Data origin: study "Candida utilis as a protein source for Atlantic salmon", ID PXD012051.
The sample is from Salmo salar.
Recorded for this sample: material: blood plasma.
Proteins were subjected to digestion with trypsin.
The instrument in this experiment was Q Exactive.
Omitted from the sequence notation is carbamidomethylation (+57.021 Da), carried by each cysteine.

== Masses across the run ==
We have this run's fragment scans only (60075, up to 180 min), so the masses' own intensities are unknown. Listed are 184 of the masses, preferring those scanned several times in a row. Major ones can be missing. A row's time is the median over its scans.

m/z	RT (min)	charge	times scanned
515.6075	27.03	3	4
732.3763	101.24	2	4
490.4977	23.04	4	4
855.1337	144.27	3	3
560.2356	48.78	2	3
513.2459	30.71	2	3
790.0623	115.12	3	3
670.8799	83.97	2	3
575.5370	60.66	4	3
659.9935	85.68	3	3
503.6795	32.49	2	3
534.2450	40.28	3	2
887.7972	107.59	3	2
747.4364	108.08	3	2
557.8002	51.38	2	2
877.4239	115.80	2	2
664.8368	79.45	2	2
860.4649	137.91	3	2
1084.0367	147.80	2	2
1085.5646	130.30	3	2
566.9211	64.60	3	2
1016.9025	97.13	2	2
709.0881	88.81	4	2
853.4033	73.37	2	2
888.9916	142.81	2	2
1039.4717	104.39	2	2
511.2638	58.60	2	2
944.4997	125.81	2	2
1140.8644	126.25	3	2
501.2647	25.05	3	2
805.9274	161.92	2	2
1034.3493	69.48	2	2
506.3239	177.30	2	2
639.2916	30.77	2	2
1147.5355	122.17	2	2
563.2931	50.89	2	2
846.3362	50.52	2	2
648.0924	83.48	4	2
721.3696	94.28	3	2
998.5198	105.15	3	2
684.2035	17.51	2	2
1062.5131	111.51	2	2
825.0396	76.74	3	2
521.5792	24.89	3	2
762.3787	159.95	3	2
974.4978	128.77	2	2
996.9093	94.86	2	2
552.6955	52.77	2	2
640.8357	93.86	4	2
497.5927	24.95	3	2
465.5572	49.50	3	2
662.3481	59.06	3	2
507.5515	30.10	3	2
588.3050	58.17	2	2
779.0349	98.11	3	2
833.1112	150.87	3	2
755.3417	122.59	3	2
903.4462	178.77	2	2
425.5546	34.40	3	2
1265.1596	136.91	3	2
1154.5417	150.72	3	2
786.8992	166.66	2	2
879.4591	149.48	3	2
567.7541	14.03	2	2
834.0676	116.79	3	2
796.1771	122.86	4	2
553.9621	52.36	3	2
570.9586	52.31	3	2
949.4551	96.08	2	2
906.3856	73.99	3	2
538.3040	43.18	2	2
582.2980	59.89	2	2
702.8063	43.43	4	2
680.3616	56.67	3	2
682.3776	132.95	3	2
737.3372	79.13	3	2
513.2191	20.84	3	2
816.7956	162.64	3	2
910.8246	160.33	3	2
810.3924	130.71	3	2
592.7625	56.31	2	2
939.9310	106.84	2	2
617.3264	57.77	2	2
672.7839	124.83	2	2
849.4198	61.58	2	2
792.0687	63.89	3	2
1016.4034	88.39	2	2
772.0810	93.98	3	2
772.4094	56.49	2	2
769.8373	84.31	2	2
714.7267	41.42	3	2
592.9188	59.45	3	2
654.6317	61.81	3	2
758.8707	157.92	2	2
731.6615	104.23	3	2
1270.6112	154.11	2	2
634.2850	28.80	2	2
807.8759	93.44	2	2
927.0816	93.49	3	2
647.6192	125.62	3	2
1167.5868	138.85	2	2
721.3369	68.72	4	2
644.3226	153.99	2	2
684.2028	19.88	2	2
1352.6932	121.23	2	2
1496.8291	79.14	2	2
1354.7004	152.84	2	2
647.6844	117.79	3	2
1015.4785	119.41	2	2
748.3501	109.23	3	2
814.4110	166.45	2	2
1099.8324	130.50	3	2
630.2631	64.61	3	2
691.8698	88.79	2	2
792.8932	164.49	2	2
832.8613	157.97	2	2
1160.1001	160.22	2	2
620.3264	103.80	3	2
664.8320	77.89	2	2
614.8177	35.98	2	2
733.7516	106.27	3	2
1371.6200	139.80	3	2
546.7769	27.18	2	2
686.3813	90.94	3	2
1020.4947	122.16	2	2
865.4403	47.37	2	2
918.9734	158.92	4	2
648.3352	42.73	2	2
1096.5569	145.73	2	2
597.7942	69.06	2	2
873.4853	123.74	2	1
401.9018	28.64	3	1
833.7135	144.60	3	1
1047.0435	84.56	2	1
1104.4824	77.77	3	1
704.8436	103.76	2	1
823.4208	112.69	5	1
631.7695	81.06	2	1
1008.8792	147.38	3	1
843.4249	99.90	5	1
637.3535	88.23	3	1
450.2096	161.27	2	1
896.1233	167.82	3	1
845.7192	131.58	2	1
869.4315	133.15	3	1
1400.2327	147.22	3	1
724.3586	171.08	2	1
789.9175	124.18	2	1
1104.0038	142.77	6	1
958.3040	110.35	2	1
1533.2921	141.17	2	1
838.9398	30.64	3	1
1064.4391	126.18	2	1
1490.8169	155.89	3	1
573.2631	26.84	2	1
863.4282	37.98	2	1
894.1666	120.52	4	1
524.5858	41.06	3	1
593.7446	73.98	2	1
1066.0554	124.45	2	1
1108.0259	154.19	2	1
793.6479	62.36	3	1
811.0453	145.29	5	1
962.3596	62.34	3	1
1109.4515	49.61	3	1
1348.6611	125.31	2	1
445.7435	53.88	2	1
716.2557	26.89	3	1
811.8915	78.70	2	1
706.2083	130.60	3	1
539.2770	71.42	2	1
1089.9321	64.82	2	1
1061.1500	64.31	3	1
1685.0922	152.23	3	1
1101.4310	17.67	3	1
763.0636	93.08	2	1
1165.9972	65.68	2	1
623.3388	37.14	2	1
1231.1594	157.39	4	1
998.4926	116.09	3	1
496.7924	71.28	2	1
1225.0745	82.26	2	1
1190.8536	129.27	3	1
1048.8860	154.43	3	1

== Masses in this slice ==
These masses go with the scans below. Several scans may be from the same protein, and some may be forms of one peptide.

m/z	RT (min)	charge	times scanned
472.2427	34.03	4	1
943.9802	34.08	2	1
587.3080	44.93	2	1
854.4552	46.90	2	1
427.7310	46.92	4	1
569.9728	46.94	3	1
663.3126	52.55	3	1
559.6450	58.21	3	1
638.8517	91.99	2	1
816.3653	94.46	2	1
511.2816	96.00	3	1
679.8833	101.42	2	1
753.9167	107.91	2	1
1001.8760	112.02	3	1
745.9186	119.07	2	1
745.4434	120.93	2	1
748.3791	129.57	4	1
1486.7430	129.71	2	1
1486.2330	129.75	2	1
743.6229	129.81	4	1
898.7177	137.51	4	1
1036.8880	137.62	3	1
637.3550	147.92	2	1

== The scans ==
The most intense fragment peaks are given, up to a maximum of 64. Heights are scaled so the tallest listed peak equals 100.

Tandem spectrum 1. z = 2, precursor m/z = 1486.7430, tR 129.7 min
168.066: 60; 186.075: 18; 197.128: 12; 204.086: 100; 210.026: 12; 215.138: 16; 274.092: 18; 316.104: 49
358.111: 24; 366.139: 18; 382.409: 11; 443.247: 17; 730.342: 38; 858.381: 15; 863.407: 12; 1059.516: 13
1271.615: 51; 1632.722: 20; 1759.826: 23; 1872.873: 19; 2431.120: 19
Explained peaks: 197.128 -> b2-H2O+, 215.138 -> b2+, 443.247 -> b4+, 730.342 -> y6+, 1271.615 -> y11+, 1759.826 -> y15+, 1872.873 -> y16+
ID: ITLDVPMVETLKDNMPELAMPTMPER selected as M+1 (55%); alternatively another sequence or form (45%)
Protein: Apolipoprotein B-100 (LOC106571178, A0A1S3M854), if the peptide is right

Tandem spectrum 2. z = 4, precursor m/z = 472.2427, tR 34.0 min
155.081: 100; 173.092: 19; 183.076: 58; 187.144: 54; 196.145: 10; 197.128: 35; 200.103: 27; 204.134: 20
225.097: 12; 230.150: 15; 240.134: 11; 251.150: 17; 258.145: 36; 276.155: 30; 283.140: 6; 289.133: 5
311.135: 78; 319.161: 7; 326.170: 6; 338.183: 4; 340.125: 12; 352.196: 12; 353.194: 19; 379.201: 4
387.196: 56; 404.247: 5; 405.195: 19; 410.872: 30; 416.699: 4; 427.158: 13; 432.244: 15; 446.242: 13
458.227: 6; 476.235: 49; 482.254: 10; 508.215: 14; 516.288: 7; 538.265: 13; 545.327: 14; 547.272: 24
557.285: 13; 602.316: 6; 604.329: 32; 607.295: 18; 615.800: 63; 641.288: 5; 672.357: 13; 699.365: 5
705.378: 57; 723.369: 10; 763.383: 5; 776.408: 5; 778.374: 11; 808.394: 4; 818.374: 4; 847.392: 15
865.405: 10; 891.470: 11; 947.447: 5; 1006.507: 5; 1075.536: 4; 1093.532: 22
Explained peaks: 173.092 -> a2+, 183.076 -> b2-H2O+, 200.103 -> int(AQ), 225.097 -> int(HS), 230.150 -> int(TK), 251.150 -> int(IH), 258.145 -> y2-H2O+, 276.155 -> y2+, 311.135 -> b3-H2O+, 338.183 -> int(IHS), 340.125 -> int(HSD), 352.196 -> int(TIH), 353.194 -> y6++, 405.195 -> y3+, 410.872 -> y11+++, 427.158 -> int(HSDS), 446.242 -> y8++, 458.227 -> y4-H2O+, 476.235 -> y4+, 482.254 -> y13+++, 538.265 -> y10-H2O++, 547.272 -> y10++, 604.329 -> y5+, 607.295 -> y11-NH3++, 615.800 -> y11++, 705.378 -> y6+, 891.470 -> y8+, 1006.507 -> y9+, 1075.536 -> y10-H2O+, 1093.532 -> y10+
ID: EAQLTIHSDSVTKAEEK (99%)
Protein: Apolipoprotein B-100 (LOC106571178, A0A1S3M854)

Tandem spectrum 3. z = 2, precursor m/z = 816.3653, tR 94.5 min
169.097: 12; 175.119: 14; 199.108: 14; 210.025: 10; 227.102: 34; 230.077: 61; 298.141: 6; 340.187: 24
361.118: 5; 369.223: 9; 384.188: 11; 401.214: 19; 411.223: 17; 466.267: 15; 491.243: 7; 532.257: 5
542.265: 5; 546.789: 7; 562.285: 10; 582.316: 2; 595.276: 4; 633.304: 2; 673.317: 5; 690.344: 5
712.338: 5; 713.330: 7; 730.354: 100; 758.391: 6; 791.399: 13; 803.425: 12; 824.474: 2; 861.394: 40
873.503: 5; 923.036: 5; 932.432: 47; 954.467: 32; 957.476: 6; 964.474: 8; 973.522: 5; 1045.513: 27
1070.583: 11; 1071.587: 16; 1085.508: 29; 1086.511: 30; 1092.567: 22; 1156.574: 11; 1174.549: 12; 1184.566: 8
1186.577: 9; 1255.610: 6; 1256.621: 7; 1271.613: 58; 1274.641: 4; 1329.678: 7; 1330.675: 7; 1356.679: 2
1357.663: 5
Explained peaks: 175.119 -> y1+, 199.108 -> int(PT), 227.102 -> int(PE), 230.077 -> b2+, 340.187 -> int(PEL), 361.118 -> b3+, 384.188 -> y3-NH3+, 401.214 -> y3+, 411.223 -> int(PELA), 532.257 -> y4+, 542.265 -> int(PELAM), 633.304 -> y5+, 712.338 -> y6-H2O+, 713.330 -> y6-NH3+, 730.354 -> y6+, 861.394 -> y7+, 932.432 -> y8+, 1045.513 -> y9+, 1174.549 -> y10+, 1271.613 -> y11+
ID: DNMPELAMPTMPER (99%)
Protein: Apolipoprotein B-100 (LOC106571178, A0A1S3M854)

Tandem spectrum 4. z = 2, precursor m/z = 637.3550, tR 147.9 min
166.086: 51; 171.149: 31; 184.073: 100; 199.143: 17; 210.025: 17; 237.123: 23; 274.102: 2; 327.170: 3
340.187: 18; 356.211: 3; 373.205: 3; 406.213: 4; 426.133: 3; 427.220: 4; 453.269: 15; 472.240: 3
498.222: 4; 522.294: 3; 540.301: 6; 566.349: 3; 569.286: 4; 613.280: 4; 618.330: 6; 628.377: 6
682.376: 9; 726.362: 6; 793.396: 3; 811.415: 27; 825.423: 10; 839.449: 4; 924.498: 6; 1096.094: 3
Explained peaks: 166.086 -> y1+, 171.149 -> a2+, 199.143 -> b2+, 237.123 -> y2+, 274.102 -> int(ADS), 340.187 -> int(PIE), 427.220 -> int(SPIE), 453.269 -> int(PIEL), 472.240 -> b5+, 566.349 -> int(PIELL), 569.286 -> b6+, 682.376 -> b7+, 793.396 -> b8-H2O+, 811.415 -> b8+, 924.498 -> b9+
ID: VVADSPIELLAF (99%)
Protein: Apolipoprotein B-100 (LOC106571178, A0A1S3M854)

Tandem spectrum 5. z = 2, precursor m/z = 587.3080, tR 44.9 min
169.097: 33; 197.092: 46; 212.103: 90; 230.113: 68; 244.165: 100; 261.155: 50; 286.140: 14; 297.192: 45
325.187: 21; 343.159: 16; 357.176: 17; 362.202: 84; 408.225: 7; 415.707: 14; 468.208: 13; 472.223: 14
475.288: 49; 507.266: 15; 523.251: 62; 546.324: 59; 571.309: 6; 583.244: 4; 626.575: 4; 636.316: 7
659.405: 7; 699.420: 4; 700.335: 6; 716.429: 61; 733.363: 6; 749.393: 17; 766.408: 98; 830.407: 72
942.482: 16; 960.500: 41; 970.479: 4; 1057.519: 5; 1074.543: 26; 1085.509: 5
Explained peaks: 197.092 -> b2-NH3+, 261.155 -> y2+, 286.140 -> int(DGL), 343.159 -> b3+, 357.176 -> int(DGLA), 362.202 -> y3+, 475.288 -> y4+, 546.324 -> y5+, 659.405 -> y6+, 716.429 -> y7+, 942.482 -> y9-H2O+, 960.500 -> y9+, 1057.519 -> y10-NH3+, 1074.543 -> y10+
ID: VNEDGLALTNK (99%)
Protein: Apolipoprotein B-100 (LOC106571178, A0A1S3M854)

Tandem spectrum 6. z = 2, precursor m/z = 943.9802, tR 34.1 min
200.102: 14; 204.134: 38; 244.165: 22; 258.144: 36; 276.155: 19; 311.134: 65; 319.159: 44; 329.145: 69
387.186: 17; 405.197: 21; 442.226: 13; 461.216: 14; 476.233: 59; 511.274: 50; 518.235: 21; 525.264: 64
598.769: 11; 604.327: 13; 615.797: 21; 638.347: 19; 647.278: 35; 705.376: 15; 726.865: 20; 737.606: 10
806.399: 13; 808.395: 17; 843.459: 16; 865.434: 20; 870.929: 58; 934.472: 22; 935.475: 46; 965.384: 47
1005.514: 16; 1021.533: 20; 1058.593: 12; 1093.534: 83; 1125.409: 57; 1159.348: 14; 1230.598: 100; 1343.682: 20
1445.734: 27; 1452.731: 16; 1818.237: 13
Explained peaks: 200.102 -> int(AQ), 258.144 -> y2-H2O+, 276.155 -> y2+, 311.134 -> b3-H2O+, 329.145 -> b3+, 387.186 -> y3-H2O+, 405.197 -> y3+, 442.226 -> b4+, 476.233 -> y4+, 525.264 -> b5-H2O+, 604.327 -> y5+, 615.797 -> y11++, 638.347 -> b6-H2O+, 705.376 -> y6+, 934.472 -> prec-H2O++, 1093.534 -> y10+, 1230.598 -> y11+, 1343.682 -> y12+
ID: EAQLTIHSDSVTKAEEK selected as M+1 (99%)
Protein: Apolipoprotein B-100 (LOC106571178, A0A1S3M854)

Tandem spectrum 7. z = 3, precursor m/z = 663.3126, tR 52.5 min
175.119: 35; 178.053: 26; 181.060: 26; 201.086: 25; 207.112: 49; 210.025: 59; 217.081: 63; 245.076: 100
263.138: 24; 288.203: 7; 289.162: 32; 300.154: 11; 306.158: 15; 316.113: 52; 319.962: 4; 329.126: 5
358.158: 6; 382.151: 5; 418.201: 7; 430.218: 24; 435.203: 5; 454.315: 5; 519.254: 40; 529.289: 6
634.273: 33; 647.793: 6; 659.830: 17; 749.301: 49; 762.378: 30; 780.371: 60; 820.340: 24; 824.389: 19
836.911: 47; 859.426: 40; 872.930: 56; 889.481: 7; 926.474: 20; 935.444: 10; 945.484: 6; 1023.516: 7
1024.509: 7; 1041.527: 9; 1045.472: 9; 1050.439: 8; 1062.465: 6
Explained peaks: 175.119 -> y1+, 201.086 -> int(EA), 217.081 -> a2+, 245.076 -> b2+, 289.162 -> y2+, 316.113 -> b3+, 418.201 -> y3+, 454.315 -> int(AIIR), 519.254 -> y4+, 634.273 -> y5+, 749.301 -> y6+, 780.371 -> y13++, 820.340 -> y7+, 836.911 -> y14++, 1023.516 -> b9-NH3+
ID: DEAIIRVENQADDTENR (99%)
Protein: Apolipoprotein B-100 (LOC106571178, A0A1S3M854)

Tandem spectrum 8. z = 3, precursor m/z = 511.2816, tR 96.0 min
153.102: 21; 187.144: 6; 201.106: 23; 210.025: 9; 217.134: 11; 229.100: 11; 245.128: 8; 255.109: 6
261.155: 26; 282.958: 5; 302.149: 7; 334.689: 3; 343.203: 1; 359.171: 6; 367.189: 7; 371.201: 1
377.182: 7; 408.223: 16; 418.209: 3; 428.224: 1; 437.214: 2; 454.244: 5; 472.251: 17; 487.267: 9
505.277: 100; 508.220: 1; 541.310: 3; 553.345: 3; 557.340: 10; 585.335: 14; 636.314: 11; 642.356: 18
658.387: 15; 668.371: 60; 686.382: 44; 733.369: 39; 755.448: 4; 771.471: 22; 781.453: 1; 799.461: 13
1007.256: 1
Explained peaks: 201.106 -> int(PM-CO), 217.134 -> int(PF-CO), 229.100 -> int(PM), 245.128 -> int(PF), 255.109 -> b2-NH3+, 261.155 -> y3+, 302.149 -> int(PFG), 334.689 -> b6-H2O++, 359.171 -> int(PFGG), 367.189 -> y7++, 371.201 -> b3+, 408.223 -> y4+, 454.244 -> b4-H2O+, 472.251 -> b4+, 505.277 -> y5+, 557.340 -> a5+, 585.335 -> b5+, 636.314 -> y6+, 658.387 -> a6+, 668.371 -> b6-H2O+, 686.382 -> b6+, 733.369 -> y7+, 771.471 -> a7+, 781.453 -> b7-H2O+, 799.461 -> b7+
ID: DRVTITIPMPFGGK (99%)
Protein: Apolipoprotein B-100 (LOC106571178, A0A1S3M854)

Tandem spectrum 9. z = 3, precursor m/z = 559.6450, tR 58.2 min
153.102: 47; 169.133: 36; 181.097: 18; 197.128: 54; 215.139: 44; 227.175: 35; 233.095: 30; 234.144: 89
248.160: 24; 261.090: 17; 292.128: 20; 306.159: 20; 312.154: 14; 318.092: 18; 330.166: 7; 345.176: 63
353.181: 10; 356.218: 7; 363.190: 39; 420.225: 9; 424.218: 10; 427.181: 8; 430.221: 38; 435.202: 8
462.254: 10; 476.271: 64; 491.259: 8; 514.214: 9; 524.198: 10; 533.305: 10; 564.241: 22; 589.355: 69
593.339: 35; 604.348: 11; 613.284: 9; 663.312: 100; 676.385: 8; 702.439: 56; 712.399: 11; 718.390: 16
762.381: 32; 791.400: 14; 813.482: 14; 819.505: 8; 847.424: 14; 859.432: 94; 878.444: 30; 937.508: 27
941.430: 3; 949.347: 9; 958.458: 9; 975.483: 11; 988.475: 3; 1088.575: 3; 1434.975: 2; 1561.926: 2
Explained peaks: 234.144 -> y2+, 292.128 -> int(AGY), 312.154 -> int(IES-H2O), 330.166 -> int(IES), 345.176 -> y3-H2O+, 356.218 -> int(LIE), 363.190 -> y3+, 420.225 -> int(KAGY), 424.218 -> b8++, 476.271 -> y4+, 533.305 -> b5+, 589.355 -> y5+, 604.348 -> b6+, 702.439 -> y6+, 718.390 -> b7+, 813.482 -> y7-NH3+, 847.424 -> b8+, 958.458 -> b9-NH3+, 975.483 -> b9+, 1088.575 -> b10+
ID: LKAGYANEQLLIESK (99%)
Protein: Apolipoprotein B-100 (LOC106571178, A0A1S3M854)

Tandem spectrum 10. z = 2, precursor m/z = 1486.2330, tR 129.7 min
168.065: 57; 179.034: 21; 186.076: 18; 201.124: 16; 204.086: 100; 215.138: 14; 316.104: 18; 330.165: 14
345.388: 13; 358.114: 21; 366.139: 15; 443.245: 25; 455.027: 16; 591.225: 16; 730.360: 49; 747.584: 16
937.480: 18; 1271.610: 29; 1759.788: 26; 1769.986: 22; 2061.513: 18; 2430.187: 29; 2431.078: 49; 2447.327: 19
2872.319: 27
Explained peaks: 215.138 -> b2+, 330.165 -> int(TLD), 443.245 -> b4+, 730.360 -> y6+, 1271.610 -> y11+, 1759.788 -> y15+, 2430.187 -> y21+
ID: ITLDVPMVETLKDNMPELAMPTMPER (60%); alternatively another sequence or form (40%)
Protein: Apolipoprotein B-100 (LOC106571178, A0A1S3M854), if the peptide is right

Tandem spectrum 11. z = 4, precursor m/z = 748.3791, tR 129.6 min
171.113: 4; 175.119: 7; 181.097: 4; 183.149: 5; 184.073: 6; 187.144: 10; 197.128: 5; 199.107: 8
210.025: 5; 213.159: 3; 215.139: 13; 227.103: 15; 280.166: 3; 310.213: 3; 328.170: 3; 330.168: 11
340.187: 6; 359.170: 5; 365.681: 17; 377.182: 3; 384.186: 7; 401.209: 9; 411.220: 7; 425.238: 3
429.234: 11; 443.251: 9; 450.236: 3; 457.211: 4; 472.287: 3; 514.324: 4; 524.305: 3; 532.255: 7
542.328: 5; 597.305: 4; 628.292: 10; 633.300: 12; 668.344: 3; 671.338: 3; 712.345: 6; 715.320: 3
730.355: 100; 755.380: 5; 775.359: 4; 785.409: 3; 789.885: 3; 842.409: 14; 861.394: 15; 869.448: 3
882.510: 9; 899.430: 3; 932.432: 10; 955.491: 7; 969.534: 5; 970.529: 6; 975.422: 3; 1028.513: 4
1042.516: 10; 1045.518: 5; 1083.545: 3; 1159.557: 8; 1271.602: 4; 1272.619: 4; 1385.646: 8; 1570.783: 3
Explained peaks: 171.113 -> int(PT-CO), 175.119 -> y1+, 181.097 -> int(PT-H2O), 187.144 -> a2+, 197.128 -> b2-H2O+, 199.107 -> int(PT), 215.139 -> b2+, 227.103 -> int(PE), 310.213 -> b3-H2O+, 328.170 -> int(VPM), 330.168 -> int(TLD), 340.187 -> int(PEL), 365.681 -> y6++, 384.186 -> y3-NH3+, 401.209 -> y3+, 411.220 -> int(PELA), 425.238 -> b4-H2O+, 429.234 -> int(TLDV), 443.251 -> b4+, 457.211 -> int(PMVE), 514.324 -> a5+, 524.305 -> b5-H2O+, 532.255 -> y4+, 542.328 -> b5+, 633.300 -> y5+, 671.338 -> int(PMVETL), 712.345 -> y6-H2O+, 730.355 -> y6+, 785.409 -> b14++, 861.394 -> y7+, 932.432 -> y8+, 1028.513 -> b18++, 1045.518 -> y9+, 1271.602 -> y11+
ID: ITLDVPMVETLKDNM(ox)PELAMPTMPER selected as M+3 (75%); alternatively ITLDVPM(ox)VETLKDNMPELAMPTMPER selected as M+3 (15%)
The doubt is over which residue is modified.
Protein: Apolipoprotein B-100 (LOC106571178, A0A1S3M854)

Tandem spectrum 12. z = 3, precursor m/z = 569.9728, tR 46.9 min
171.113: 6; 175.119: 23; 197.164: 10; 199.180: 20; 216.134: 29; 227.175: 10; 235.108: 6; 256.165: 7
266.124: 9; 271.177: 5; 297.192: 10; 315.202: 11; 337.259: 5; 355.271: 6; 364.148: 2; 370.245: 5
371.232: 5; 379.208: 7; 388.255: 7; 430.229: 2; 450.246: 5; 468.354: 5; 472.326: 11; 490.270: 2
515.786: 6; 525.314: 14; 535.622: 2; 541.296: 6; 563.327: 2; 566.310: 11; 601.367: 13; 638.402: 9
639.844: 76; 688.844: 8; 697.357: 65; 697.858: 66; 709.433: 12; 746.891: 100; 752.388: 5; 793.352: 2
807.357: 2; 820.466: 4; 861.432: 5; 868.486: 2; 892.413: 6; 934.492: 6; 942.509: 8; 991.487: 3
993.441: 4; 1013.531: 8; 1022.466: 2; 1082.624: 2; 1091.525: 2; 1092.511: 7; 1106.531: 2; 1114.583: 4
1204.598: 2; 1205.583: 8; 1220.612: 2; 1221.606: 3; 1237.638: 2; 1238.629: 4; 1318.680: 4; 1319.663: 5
Explained peaks: 175.119 -> y1+, 199.180 -> int(II-CO), 216.134 -> b2+, 227.175 -> int(II), 271.177 -> y2-NH3+, 297.192 -> b3-H2O+, 315.202 -> b3+, 364.148 -> int(DFT), 430.229 -> b4+, 472.326 -> y4+, 490.270 -> int(KVDF), 515.786 -> y9++, 566.310 -> y10++, 601.367 -> y5+, 639.844 -> y11++, 688.844 -> y12-NH3++, 697.357 -> y12++, 697.858 -> y12++ M+1, 746.891 -> y13++, 942.509 -> y8-NH3+, 1013.531 -> y9-NH3+, 1114.583 -> y10-NH3+
ID: SKVDFTASRDEAIIR (99%)
Protein: Apolipoprotein B-100 (LOC106571178, A0A1S3M854)
Likely also present: KLILGDNNQALHQLK, charge 3, m/z 569.00; its peaks: 355.271 -> b3+, 388.255 -> y3+, 468.354 -> b4+, 525.314 -> y4+, 638.402 -> y5+, 709.433 -> y6+, 868.486 -> b8+

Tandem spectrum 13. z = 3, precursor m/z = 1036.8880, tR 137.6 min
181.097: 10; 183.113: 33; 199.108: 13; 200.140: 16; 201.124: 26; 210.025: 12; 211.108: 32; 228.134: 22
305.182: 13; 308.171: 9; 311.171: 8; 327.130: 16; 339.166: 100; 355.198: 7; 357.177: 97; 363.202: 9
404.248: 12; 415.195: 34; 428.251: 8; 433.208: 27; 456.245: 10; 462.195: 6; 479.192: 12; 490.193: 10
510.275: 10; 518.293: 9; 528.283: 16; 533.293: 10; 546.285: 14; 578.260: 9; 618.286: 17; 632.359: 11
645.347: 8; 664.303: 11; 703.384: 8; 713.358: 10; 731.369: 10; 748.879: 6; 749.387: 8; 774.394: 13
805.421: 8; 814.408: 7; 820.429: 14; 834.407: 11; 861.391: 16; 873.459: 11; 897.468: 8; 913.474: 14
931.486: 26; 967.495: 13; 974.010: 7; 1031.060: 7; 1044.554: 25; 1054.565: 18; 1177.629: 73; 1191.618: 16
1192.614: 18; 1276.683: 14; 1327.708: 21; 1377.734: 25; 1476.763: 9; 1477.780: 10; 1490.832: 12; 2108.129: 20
Explained peaks: 181.097 -> int(PT-H2O), 199.108 -> int(PT), 200.140 -> y2-H2O+, 201.124 -> a2+, 211.108 -> b2-H2O+, 228.134 -> int(VQ), 305.182 -> y3+, 308.171 -> y6-NH3++, 327.130 -> int(PND), 339.166 -> b3-H2O+, 357.177 -> b3+, 404.248 -> y4+, 428.251 -> a4+, 433.208 -> int(PTFS), 456.245 -> b4+, 490.193 -> int(PNDY), 533.293 -> y5+, 618.286 -> int(PNDYK), 632.359 -> y6+, 645.347 -> int(PLFGMV), 731.369 -> int(PNDYKL), 820.429 -> y8+, 967.495 -> y9+, 1054.565 -> y19++, 1177.629 -> y11+, 1276.683 -> y12+, 1377.734 -> y13+, 1490.832 -> y14+, 2108.129 -> y19+
ID: EVQVPTFSIPNDYKLTVPLFGMVEVSAK (90%)
Protein: Apolipoprotein B-100 (LOC106571178, A0A1S3M854)

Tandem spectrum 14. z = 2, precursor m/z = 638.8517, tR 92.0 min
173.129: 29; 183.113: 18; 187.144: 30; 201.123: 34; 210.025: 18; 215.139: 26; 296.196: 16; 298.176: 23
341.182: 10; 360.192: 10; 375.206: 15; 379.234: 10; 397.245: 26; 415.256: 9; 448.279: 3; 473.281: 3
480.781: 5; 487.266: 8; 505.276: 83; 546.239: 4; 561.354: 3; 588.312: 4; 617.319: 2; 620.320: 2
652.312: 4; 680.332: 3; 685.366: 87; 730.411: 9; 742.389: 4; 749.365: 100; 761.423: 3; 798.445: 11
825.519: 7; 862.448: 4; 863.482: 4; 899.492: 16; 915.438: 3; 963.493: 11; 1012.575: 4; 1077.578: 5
Explained peaks: 173.129 -> a2+, 183.113 -> b2-H2O+, 187.144 -> int(TI-CO), 201.123 -> b2+, 215.139 -> int(TI), 296.196 -> b3-H2O+, 397.245 -> b4-H2O+, 415.256 -> b4+, 505.276 -> y5+, 546.239 -> int(PM(ox)PFG), 588.312 -> y6-CH4SO+, 652.312 -> y6+, 685.366 -> y7-CH4SO+, 749.365 -> y7+, 798.445 -> y8-CH4SO+, 862.448 -> y8+, 899.492 -> y9-CH4SO+, 963.493 -> y9+, 1012.575 -> y10-CH4SO+
ID: VTITIPM(ox)PFGGK (99%)
Protein: Apolipoprotein B-100 (LOC106571178, A0A1S3M854)

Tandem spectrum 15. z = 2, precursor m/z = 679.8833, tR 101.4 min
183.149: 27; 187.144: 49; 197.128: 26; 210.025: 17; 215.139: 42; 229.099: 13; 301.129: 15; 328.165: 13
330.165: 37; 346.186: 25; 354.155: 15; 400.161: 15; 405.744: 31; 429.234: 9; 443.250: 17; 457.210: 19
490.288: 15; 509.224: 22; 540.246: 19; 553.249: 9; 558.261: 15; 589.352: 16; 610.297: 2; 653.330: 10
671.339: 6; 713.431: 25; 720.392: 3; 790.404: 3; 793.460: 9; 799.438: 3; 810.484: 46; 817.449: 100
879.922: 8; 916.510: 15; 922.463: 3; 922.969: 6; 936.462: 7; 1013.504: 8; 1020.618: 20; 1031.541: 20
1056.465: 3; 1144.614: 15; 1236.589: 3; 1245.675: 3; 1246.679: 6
Explained peaks: 187.144 -> a2+, 197.128 -> b2-H2O+, 215.139 -> b2+, 229.099 -> int(PM), 330.165 -> int(TLD), 429.234 -> int(TLDV), 443.250 -> b4+, 457.210 -> int(PMVE), 490.288 -> y4+, 558.261 -> int(PMVET), 589.352 -> y5+, 671.339 -> int(PMVETL), 720.392 -> y6+, 799.438 -> y7-H2O+, 817.449 -> y7+, 916.510 -> y8+, 1031.541 -> y9+, 1144.614 -> y10+, 1245.675 -> y11+
ID: ITLDVPMVETLK (99%)
Protein: Apolipoprotein B-100 (LOC106571178, A0A1S3M854)

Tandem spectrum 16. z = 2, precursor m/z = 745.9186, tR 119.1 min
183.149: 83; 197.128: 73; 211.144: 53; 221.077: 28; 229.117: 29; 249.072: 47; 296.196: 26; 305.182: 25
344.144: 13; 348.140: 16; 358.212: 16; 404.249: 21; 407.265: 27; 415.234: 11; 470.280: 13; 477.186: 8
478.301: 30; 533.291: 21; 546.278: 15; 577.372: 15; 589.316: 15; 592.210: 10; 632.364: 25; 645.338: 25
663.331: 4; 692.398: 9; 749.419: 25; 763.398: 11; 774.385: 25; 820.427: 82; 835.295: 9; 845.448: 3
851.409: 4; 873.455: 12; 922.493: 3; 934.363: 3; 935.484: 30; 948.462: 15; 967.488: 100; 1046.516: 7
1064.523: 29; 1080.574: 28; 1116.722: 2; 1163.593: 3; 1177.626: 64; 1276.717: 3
Against scan 13, the neutral mass is about 1617.82 Da lighter. Shared peaks include that scan's y3+, y4+, y5+, y6+, y8+, y9+ and y11+.
Explained peaks: 183.149 -> int(PL-CO), 197.128 -> b2-H2O+, 211.144 -> int(PL), 229.117 -> int(VE), 296.196 -> b3-H2O+, 305.182 -> y3+, 358.212 -> int(PLF), 404.249 -> y4+, 415.234 -> int(PLFG), 533.291 -> y5+, 589.316 -> y11++, 632.364 -> y6+, 645.338 -> int(PLFGMV), 763.398 -> y7+, 820.427 -> y8+, 967.488 -> y9+, 1080.574 -> y10+, 1177.626 -> y11+
ID: LTVPLFGMVEVSAK (99%)
Protein: Apolipoprotein B-100 (LOC106571178, A0A1S3M854)

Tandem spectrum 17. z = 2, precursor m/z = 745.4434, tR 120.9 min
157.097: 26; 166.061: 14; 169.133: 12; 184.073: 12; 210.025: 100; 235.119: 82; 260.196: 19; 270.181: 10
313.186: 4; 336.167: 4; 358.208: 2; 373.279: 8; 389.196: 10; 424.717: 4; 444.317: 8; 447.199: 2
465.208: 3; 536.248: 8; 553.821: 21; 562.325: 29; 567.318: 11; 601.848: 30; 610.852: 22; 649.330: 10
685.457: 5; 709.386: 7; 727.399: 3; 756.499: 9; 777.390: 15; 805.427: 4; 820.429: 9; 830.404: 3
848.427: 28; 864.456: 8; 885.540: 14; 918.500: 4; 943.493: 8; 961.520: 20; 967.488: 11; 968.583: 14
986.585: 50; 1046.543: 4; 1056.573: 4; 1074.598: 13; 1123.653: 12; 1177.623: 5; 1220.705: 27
Explained peaks: 157.097 -> b1+, 235.119 -> int(PH), 260.196 -> y2+, 270.181 -> b2+, 313.186 -> int(ALQ), 336.167 -> int(PHT), 373.279 -> y3+, 444.317 -> y4+, 465.208 -> int(PHTE), 536.248 -> int(PHTEA), 562.325 -> y10++, 601.848 -> y11-H2O++, 610.852 -> y11++, 649.330 -> int(PHTEAL), 685.457 -> y6+, 756.499 -> y7+, 805.427 -> b7+, 885.540 -> y8+, 918.500 -> b8+, 968.583 -> y9-H2O+, 986.585 -> y9+, 1123.653 -> y10+, 1220.705 -> y11+
ID: (carb)-LIPHTEALQALLK (85%); alternatively another sequence or form (15%)
Protein: Apolipoprotein B-100 (LOC106571178, A0A1S3M854)

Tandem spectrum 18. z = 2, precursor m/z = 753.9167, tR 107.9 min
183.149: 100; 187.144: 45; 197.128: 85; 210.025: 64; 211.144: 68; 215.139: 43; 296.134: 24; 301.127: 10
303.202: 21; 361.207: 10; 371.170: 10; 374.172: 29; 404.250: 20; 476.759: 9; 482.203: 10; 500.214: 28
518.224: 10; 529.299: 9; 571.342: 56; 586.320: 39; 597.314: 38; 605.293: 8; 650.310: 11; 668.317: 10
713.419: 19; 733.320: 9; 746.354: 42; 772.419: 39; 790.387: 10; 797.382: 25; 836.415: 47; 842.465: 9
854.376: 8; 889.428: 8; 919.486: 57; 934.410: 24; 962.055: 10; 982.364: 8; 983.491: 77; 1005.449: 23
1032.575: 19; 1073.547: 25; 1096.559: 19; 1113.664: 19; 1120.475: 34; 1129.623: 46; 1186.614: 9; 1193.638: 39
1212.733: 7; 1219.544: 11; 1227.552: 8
Against scan 16, this peptide measures about 16.00 Da heavier. Shared peaks include scan 16's y4+. Moved by the same mass, divided by the ion's charge: scan 16's y8+ to 836.415, y9+ to 983.491, y10+ to 1096.559, y11+ to 1193.638, y11++ to 597.314.
Explained peaks: 187.144 -> a2+, 197.128 -> b2-H2O+, 215.139 -> b2+, 404.250 -> y4+, 597.314 -> y11++, 772.419 -> y8-CH4SO+, 836.415 -> y8+, 919.486 -> y9-CH4SO+, 983.491 -> y9+, 1032.575 -> y10-CH4SO+, 1096.559 -> y10+, 1129.623 -> y11-CH4SO+, 1193.638 -> y11+
ID: LTVPLFGM(ox)VEVSAK (90%)
Protein: Apolipoprotein B-100 (LOC106571178, A0A1S3M854)

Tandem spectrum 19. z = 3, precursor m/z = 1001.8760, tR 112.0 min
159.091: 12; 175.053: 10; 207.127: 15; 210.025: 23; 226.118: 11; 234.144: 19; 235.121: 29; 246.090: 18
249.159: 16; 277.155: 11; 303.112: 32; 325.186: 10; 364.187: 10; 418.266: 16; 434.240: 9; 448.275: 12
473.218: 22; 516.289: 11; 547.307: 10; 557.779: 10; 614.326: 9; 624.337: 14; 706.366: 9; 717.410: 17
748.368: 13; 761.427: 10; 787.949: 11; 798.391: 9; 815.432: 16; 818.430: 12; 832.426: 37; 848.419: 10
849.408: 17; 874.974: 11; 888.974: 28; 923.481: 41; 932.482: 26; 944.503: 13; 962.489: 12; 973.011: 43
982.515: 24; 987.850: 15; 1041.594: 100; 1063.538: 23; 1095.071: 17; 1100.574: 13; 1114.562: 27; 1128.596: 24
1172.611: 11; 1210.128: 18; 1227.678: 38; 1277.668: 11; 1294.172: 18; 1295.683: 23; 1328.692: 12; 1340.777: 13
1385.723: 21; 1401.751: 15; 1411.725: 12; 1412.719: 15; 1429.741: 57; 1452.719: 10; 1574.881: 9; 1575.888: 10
Explained peaks: 226.118 -> int(PQ), 234.144 -> y2+, 325.186 -> int(VPQ), 418.266 -> y4+, 547.307 -> y5+, 557.779 -> b10++, 614.326 -> b11++, 624.337 -> int(PQVGLE), 706.366 -> b13-H2O++, 717.410 -> y7+, 787.949 -> y15++, 798.391 -> b7-NH3+, 815.432 -> b7+, 832.426 -> b15++, 888.974 -> b16++, 923.481 -> b17-H2O++, 932.482 -> b17++, 973.011 -> b18-H2O++, 1041.594 -> y10+, 1114.562 -> b10+, 1172.611 -> b22++, 1227.678 -> y12+, 1328.692 -> b12+, 1340.777 -> y13+, 1385.723 -> b26++, 1411.725 -> b13-H2O+, 1412.719 -> b13-NH3+, 1429.741 -> b13+, 1574.881 -> y15+, 1575.888 -> y15+ M+1
ID: SSEELRIPAMLTTPHLSVPQVGLELASK (99%)
Protein: Apolipoprotein B-100 (LOC106571178, A0A1S3M854)

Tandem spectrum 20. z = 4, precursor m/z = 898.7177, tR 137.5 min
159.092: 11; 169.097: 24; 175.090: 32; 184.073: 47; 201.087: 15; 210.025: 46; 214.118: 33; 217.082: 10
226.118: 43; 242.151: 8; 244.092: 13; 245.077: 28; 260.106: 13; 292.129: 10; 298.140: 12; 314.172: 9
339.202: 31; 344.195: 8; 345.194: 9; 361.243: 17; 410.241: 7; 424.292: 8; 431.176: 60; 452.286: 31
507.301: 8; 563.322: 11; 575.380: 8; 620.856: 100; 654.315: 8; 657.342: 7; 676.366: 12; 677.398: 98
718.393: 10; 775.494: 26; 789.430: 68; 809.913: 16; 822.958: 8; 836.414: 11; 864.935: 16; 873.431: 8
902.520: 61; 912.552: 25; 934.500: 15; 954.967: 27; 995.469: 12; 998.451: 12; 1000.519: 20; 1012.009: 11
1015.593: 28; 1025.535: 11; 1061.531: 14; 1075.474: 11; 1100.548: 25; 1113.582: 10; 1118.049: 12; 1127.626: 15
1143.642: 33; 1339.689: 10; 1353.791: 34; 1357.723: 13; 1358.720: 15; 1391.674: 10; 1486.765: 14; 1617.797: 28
Explained peaks: 214.118 -> b2+, 361.243 -> y3+, 507.301 -> y9++, 575.380 -> y5+, 775.494 -> y7+, 864.935 -> y15-NH3++, 873.431 -> y15++, 912.552 -> y8+, 954.967 -> y16++, 1025.535 -> y27+++, 1127.626 -> y10+, 1339.689 -> y12-H2O+, 1357.723 -> y12+, 1358.720 -> y12+ M+1, 1486.765 -> y13+, 1617.797 -> y14+
ID: VNEDGLALTNKLVAELYQMETENTHSLTLTLK selected as M+3 (75%); alternatively VNEDGLALTN(deam)KLVAELYQMETENTHSLTLTLK selected as M+2 (15%)
The extra dalton could be deamidation or an isotope peak.
Protein: Apolipoprotein B-100 (LOC106571178, A0A1S3M854)

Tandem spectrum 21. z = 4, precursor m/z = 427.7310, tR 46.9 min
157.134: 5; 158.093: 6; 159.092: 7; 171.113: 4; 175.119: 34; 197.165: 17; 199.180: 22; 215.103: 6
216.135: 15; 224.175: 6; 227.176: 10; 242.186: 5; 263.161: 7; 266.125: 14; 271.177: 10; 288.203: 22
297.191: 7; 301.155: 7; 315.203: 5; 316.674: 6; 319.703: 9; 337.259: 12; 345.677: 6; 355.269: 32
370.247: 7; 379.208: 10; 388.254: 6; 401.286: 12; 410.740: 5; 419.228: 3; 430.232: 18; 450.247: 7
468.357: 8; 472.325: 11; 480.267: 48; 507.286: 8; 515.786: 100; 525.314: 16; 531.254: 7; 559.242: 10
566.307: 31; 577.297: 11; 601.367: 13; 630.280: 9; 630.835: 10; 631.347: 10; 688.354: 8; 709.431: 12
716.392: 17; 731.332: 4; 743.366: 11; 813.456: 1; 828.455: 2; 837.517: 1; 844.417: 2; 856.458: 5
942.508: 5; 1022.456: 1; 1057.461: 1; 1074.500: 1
Same neutral mass as scan 12, in a different charge state and at about the same time. The peaks in common include scan 12's b2+, b3+, b4+, y1+, y4+, y5+, y9++ and y10++.
Explained peaks: 158.093 -> y1-NH3+, 175.119 -> y1+, 199.180 -> int(II-CO), 215.103 -> int(VD), 216.135 -> b2+, 227.176 -> int(II), 271.177 -> y2-NH3+, 288.203 -> y2+, 297.191 -> b3-H2O+, 315.203 -> b3+, 401.286 -> y3+, 430.232 -> b4+, 472.325 -> y4+, 480.267 -> y8++, 515.786 -> y9++, 566.307 -> y10++, 577.297 -> b5+, 601.367 -> y5+, 630.835 -> y11-H2O++, 688.354 -> y12-H2O++, 716.392 -> y6+, 942.508 -> y8-NH3+
ID: SKVDFTASRDEAIIR (99%)
Protein: Apolipoprotein B-100 (LOC106571178, A0A1S3M854)

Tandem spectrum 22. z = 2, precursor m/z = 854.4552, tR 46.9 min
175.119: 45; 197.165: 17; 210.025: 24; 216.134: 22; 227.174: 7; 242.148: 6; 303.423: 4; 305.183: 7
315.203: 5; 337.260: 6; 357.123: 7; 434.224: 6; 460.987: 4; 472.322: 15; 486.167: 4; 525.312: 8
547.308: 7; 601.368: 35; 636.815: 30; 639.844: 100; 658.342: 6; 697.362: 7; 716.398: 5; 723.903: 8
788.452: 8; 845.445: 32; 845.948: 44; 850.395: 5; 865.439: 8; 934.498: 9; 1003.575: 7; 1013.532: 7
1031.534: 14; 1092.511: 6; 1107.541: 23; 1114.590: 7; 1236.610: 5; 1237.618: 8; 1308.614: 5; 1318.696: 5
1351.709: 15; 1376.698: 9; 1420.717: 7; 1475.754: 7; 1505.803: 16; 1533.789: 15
The same neutral mass as scan 12, at another charge and at about the same time. Recurring here: that scan's b2+, b3+, y1+, y4+, y5+, y11++ and y12++.
Explained peaks: 175.119 -> y1+, 216.134 -> b2+, 227.174 -> int(II), 315.203 -> b3+, 472.322 -> y4+, 601.368 -> y5+, 639.844 -> y11++, 697.362 -> y12++, 716.398 -> y6+, 845.445 -> prec-H2O++, 845.948 -> prec-NH3++, 1013.532 -> y9-NH3+, 1107.541 -> b10+, 1114.590 -> y10-NH3+, 1376.698 -> y12-NH3+, 1420.717 -> b13+, 1475.754 -> y13-NH3+, 1505.803 -> a14+, 1533.789 -> b14+
ID: SKVDFTASRDEAIIR (99%)
Protein: Apolipoprotein B-100 (LOC106571178, A0A1S3M854)

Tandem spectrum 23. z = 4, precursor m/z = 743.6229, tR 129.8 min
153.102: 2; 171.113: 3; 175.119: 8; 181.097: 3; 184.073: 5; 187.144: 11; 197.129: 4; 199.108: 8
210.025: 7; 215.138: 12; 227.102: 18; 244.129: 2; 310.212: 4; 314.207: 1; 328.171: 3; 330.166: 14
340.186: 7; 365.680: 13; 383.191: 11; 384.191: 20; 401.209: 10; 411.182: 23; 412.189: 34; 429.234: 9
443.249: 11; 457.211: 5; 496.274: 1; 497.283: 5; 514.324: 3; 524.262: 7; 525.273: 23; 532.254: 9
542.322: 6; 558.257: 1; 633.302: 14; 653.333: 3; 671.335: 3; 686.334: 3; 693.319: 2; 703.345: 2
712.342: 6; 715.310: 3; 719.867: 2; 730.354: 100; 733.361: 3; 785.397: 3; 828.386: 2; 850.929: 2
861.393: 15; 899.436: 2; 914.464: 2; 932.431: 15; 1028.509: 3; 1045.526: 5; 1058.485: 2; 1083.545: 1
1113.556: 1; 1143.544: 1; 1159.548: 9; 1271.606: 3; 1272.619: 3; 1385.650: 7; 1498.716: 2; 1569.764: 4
Against scan 3, the neutral mass is about 1339.75 Da heavier. Recurring here: that scan's y1+, y3+, y4+, y5+, y6+, y7+, y8+ and y11+.
Explained peaks: 171.113 -> int(PT-CO), 175.119 -> y1+, 181.097 -> int(PT-H2O), 187.144 -> a2+, 197.129 -> b2-H2O+, 199.108 -> int(PT), 215.138 -> b2+, 227.102 -> int(PE), 244.129 -> int(KD), 310.212 -> b3-H2O+, 328.171 -> int(VPM), 330.166 -> int(TLD), 340.186 -> int(PEL), 365.680 -> y6++, 384.191 -> y3-NH3+, 401.209 -> y3+, 429.234 -> int(TLDV), 443.249 -> b4+, 457.211 -> int(PMVE), 514.324 -> a5+, 532.254 -> y4+, 542.322 -> b5+, 558.257 -> int(PMVET), 633.302 -> y5+, 693.319 -> y12-NH3++, 712.342 -> y6-H2O+, 730.354 -> y6+, 850.929 -> b15++, 861.393 -> y7+, 932.431 -> y8+, 1271.606 -> y11+, 1272.619 -> y11+ M+1
ID: ITLDVPMVETLKDNMPELAMPTMPER (90%)
Protein: Apolipoprotein B-100 (LOC106571178, A0A1S3M854)

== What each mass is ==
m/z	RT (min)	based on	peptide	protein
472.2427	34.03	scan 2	EAQLTIHSDSVTKAEEK	Apolipoprotein B-100 (A0A1S3M854)
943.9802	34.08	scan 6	EAQLTIHSDSVTKAEEK selected as M+1	Apolipoprotein B-100 (A0A1S3M854)
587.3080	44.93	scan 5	VNEDGLALTNK	Apolipoprotein B-100 (A0A1S3M854)
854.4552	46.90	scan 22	SKVDFTASRDEAIIR	Apolipoprotein B-100 (A0A1S3M854)
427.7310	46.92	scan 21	SKVDFTASRDEAIIR	Apolipoprotein B-100 (A0A1S3M854)
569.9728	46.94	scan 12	SKVDFTASRDEAIIR	Apolipoprotein B-100 (A0A1S3M854)
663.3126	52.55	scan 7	DEAIIRVENQADDTENR	Apolipoprotein B-100 (A0A1S3M854)
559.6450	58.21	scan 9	LKAGYANEQLLIESK	Apolipoprotein B-100 (A0A1S3M854)
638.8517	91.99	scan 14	VTITIPM(ox)PFGGK	Apolipoprotein B-100 (A0A1S3M854)
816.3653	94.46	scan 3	DNMPELAMPTMPER	Apolipoprotein B-100 (A0A1S3M854)
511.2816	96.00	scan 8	DRVTITIPMPFGGK	Apolipoprotein B-100 (A0A1S3M854)
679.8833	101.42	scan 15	ITLDVPMVETLK	Apolipoprotein B-100 (A0A1S3M854)
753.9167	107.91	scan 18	LTVPLFGM(ox)VEVSAK	Apolipoprotein B-100 (A0A1S3M854)
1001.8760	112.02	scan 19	SSEELRIPAMLTTPHLSVPQVGLELASK	Apolipoprotein B-100 (A0A1S3M854)
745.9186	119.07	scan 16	LTVPLFGMVEVSAK	Apolipoprotein B-100 (A0A1S3M854)
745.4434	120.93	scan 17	(carb)-LIPHTEALQALLK	Apolipoprotein B-100 (A0A1S3M854)
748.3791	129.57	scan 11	ITLDVPMVETLKDNM(ox)PELAMPTMPER selected as M+3 (site uncertain)	Apolipoprotein B-100 (A0A1S3M854)
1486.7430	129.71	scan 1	ITLDVPMVETLKDNMPELAMPTMPER selected as M+1 (uncertain)	Apolipoprotein B-100 (A0A1S3M854), if the peptide is right
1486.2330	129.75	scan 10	ITLDVPMVETLKDNMPELAMPTMPER (uncertain)	Apolipoprotein B-100 (A0A1S3M854), if the peptide is right
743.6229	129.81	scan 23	ITLDVPMVETLKDNMPELAMPTMPER	Apolipoprotein B-100 (A0A1S3M854)
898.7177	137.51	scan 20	VNEDGLALTNKLVAELYQMETENTHSLTLTLK selected as M+3 (uncertain)	Apolipoprotein B-100 (A0A1S3M854)
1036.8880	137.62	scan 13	EVQVPTFSIPNDYKLTVPLFGMVEVSAK	Apolipoprotein B-100 (A0A1S3M854)
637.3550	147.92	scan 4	VVADSPIELLAF	Apolipoprotein B-100 (A0A1S3M854)

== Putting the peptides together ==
- Scans 2, 3, 4, 5, 6, 7, 8, 9, 11, 12, 13, 14, 15, 16, 17, 18, 19, 20, 21, 22 and 23: 16 peptides of Apolipoprotein B-100 (LOC106571178, A0A1S3M854). These scans cover residues 1182-1194, 1230-1255, 1271-1340, 1370-1381, 1512-1526, 1546-1562, 1566-1591 and 1712-1743 of its 3313 residues. Scans 1 and 10 may belong here too.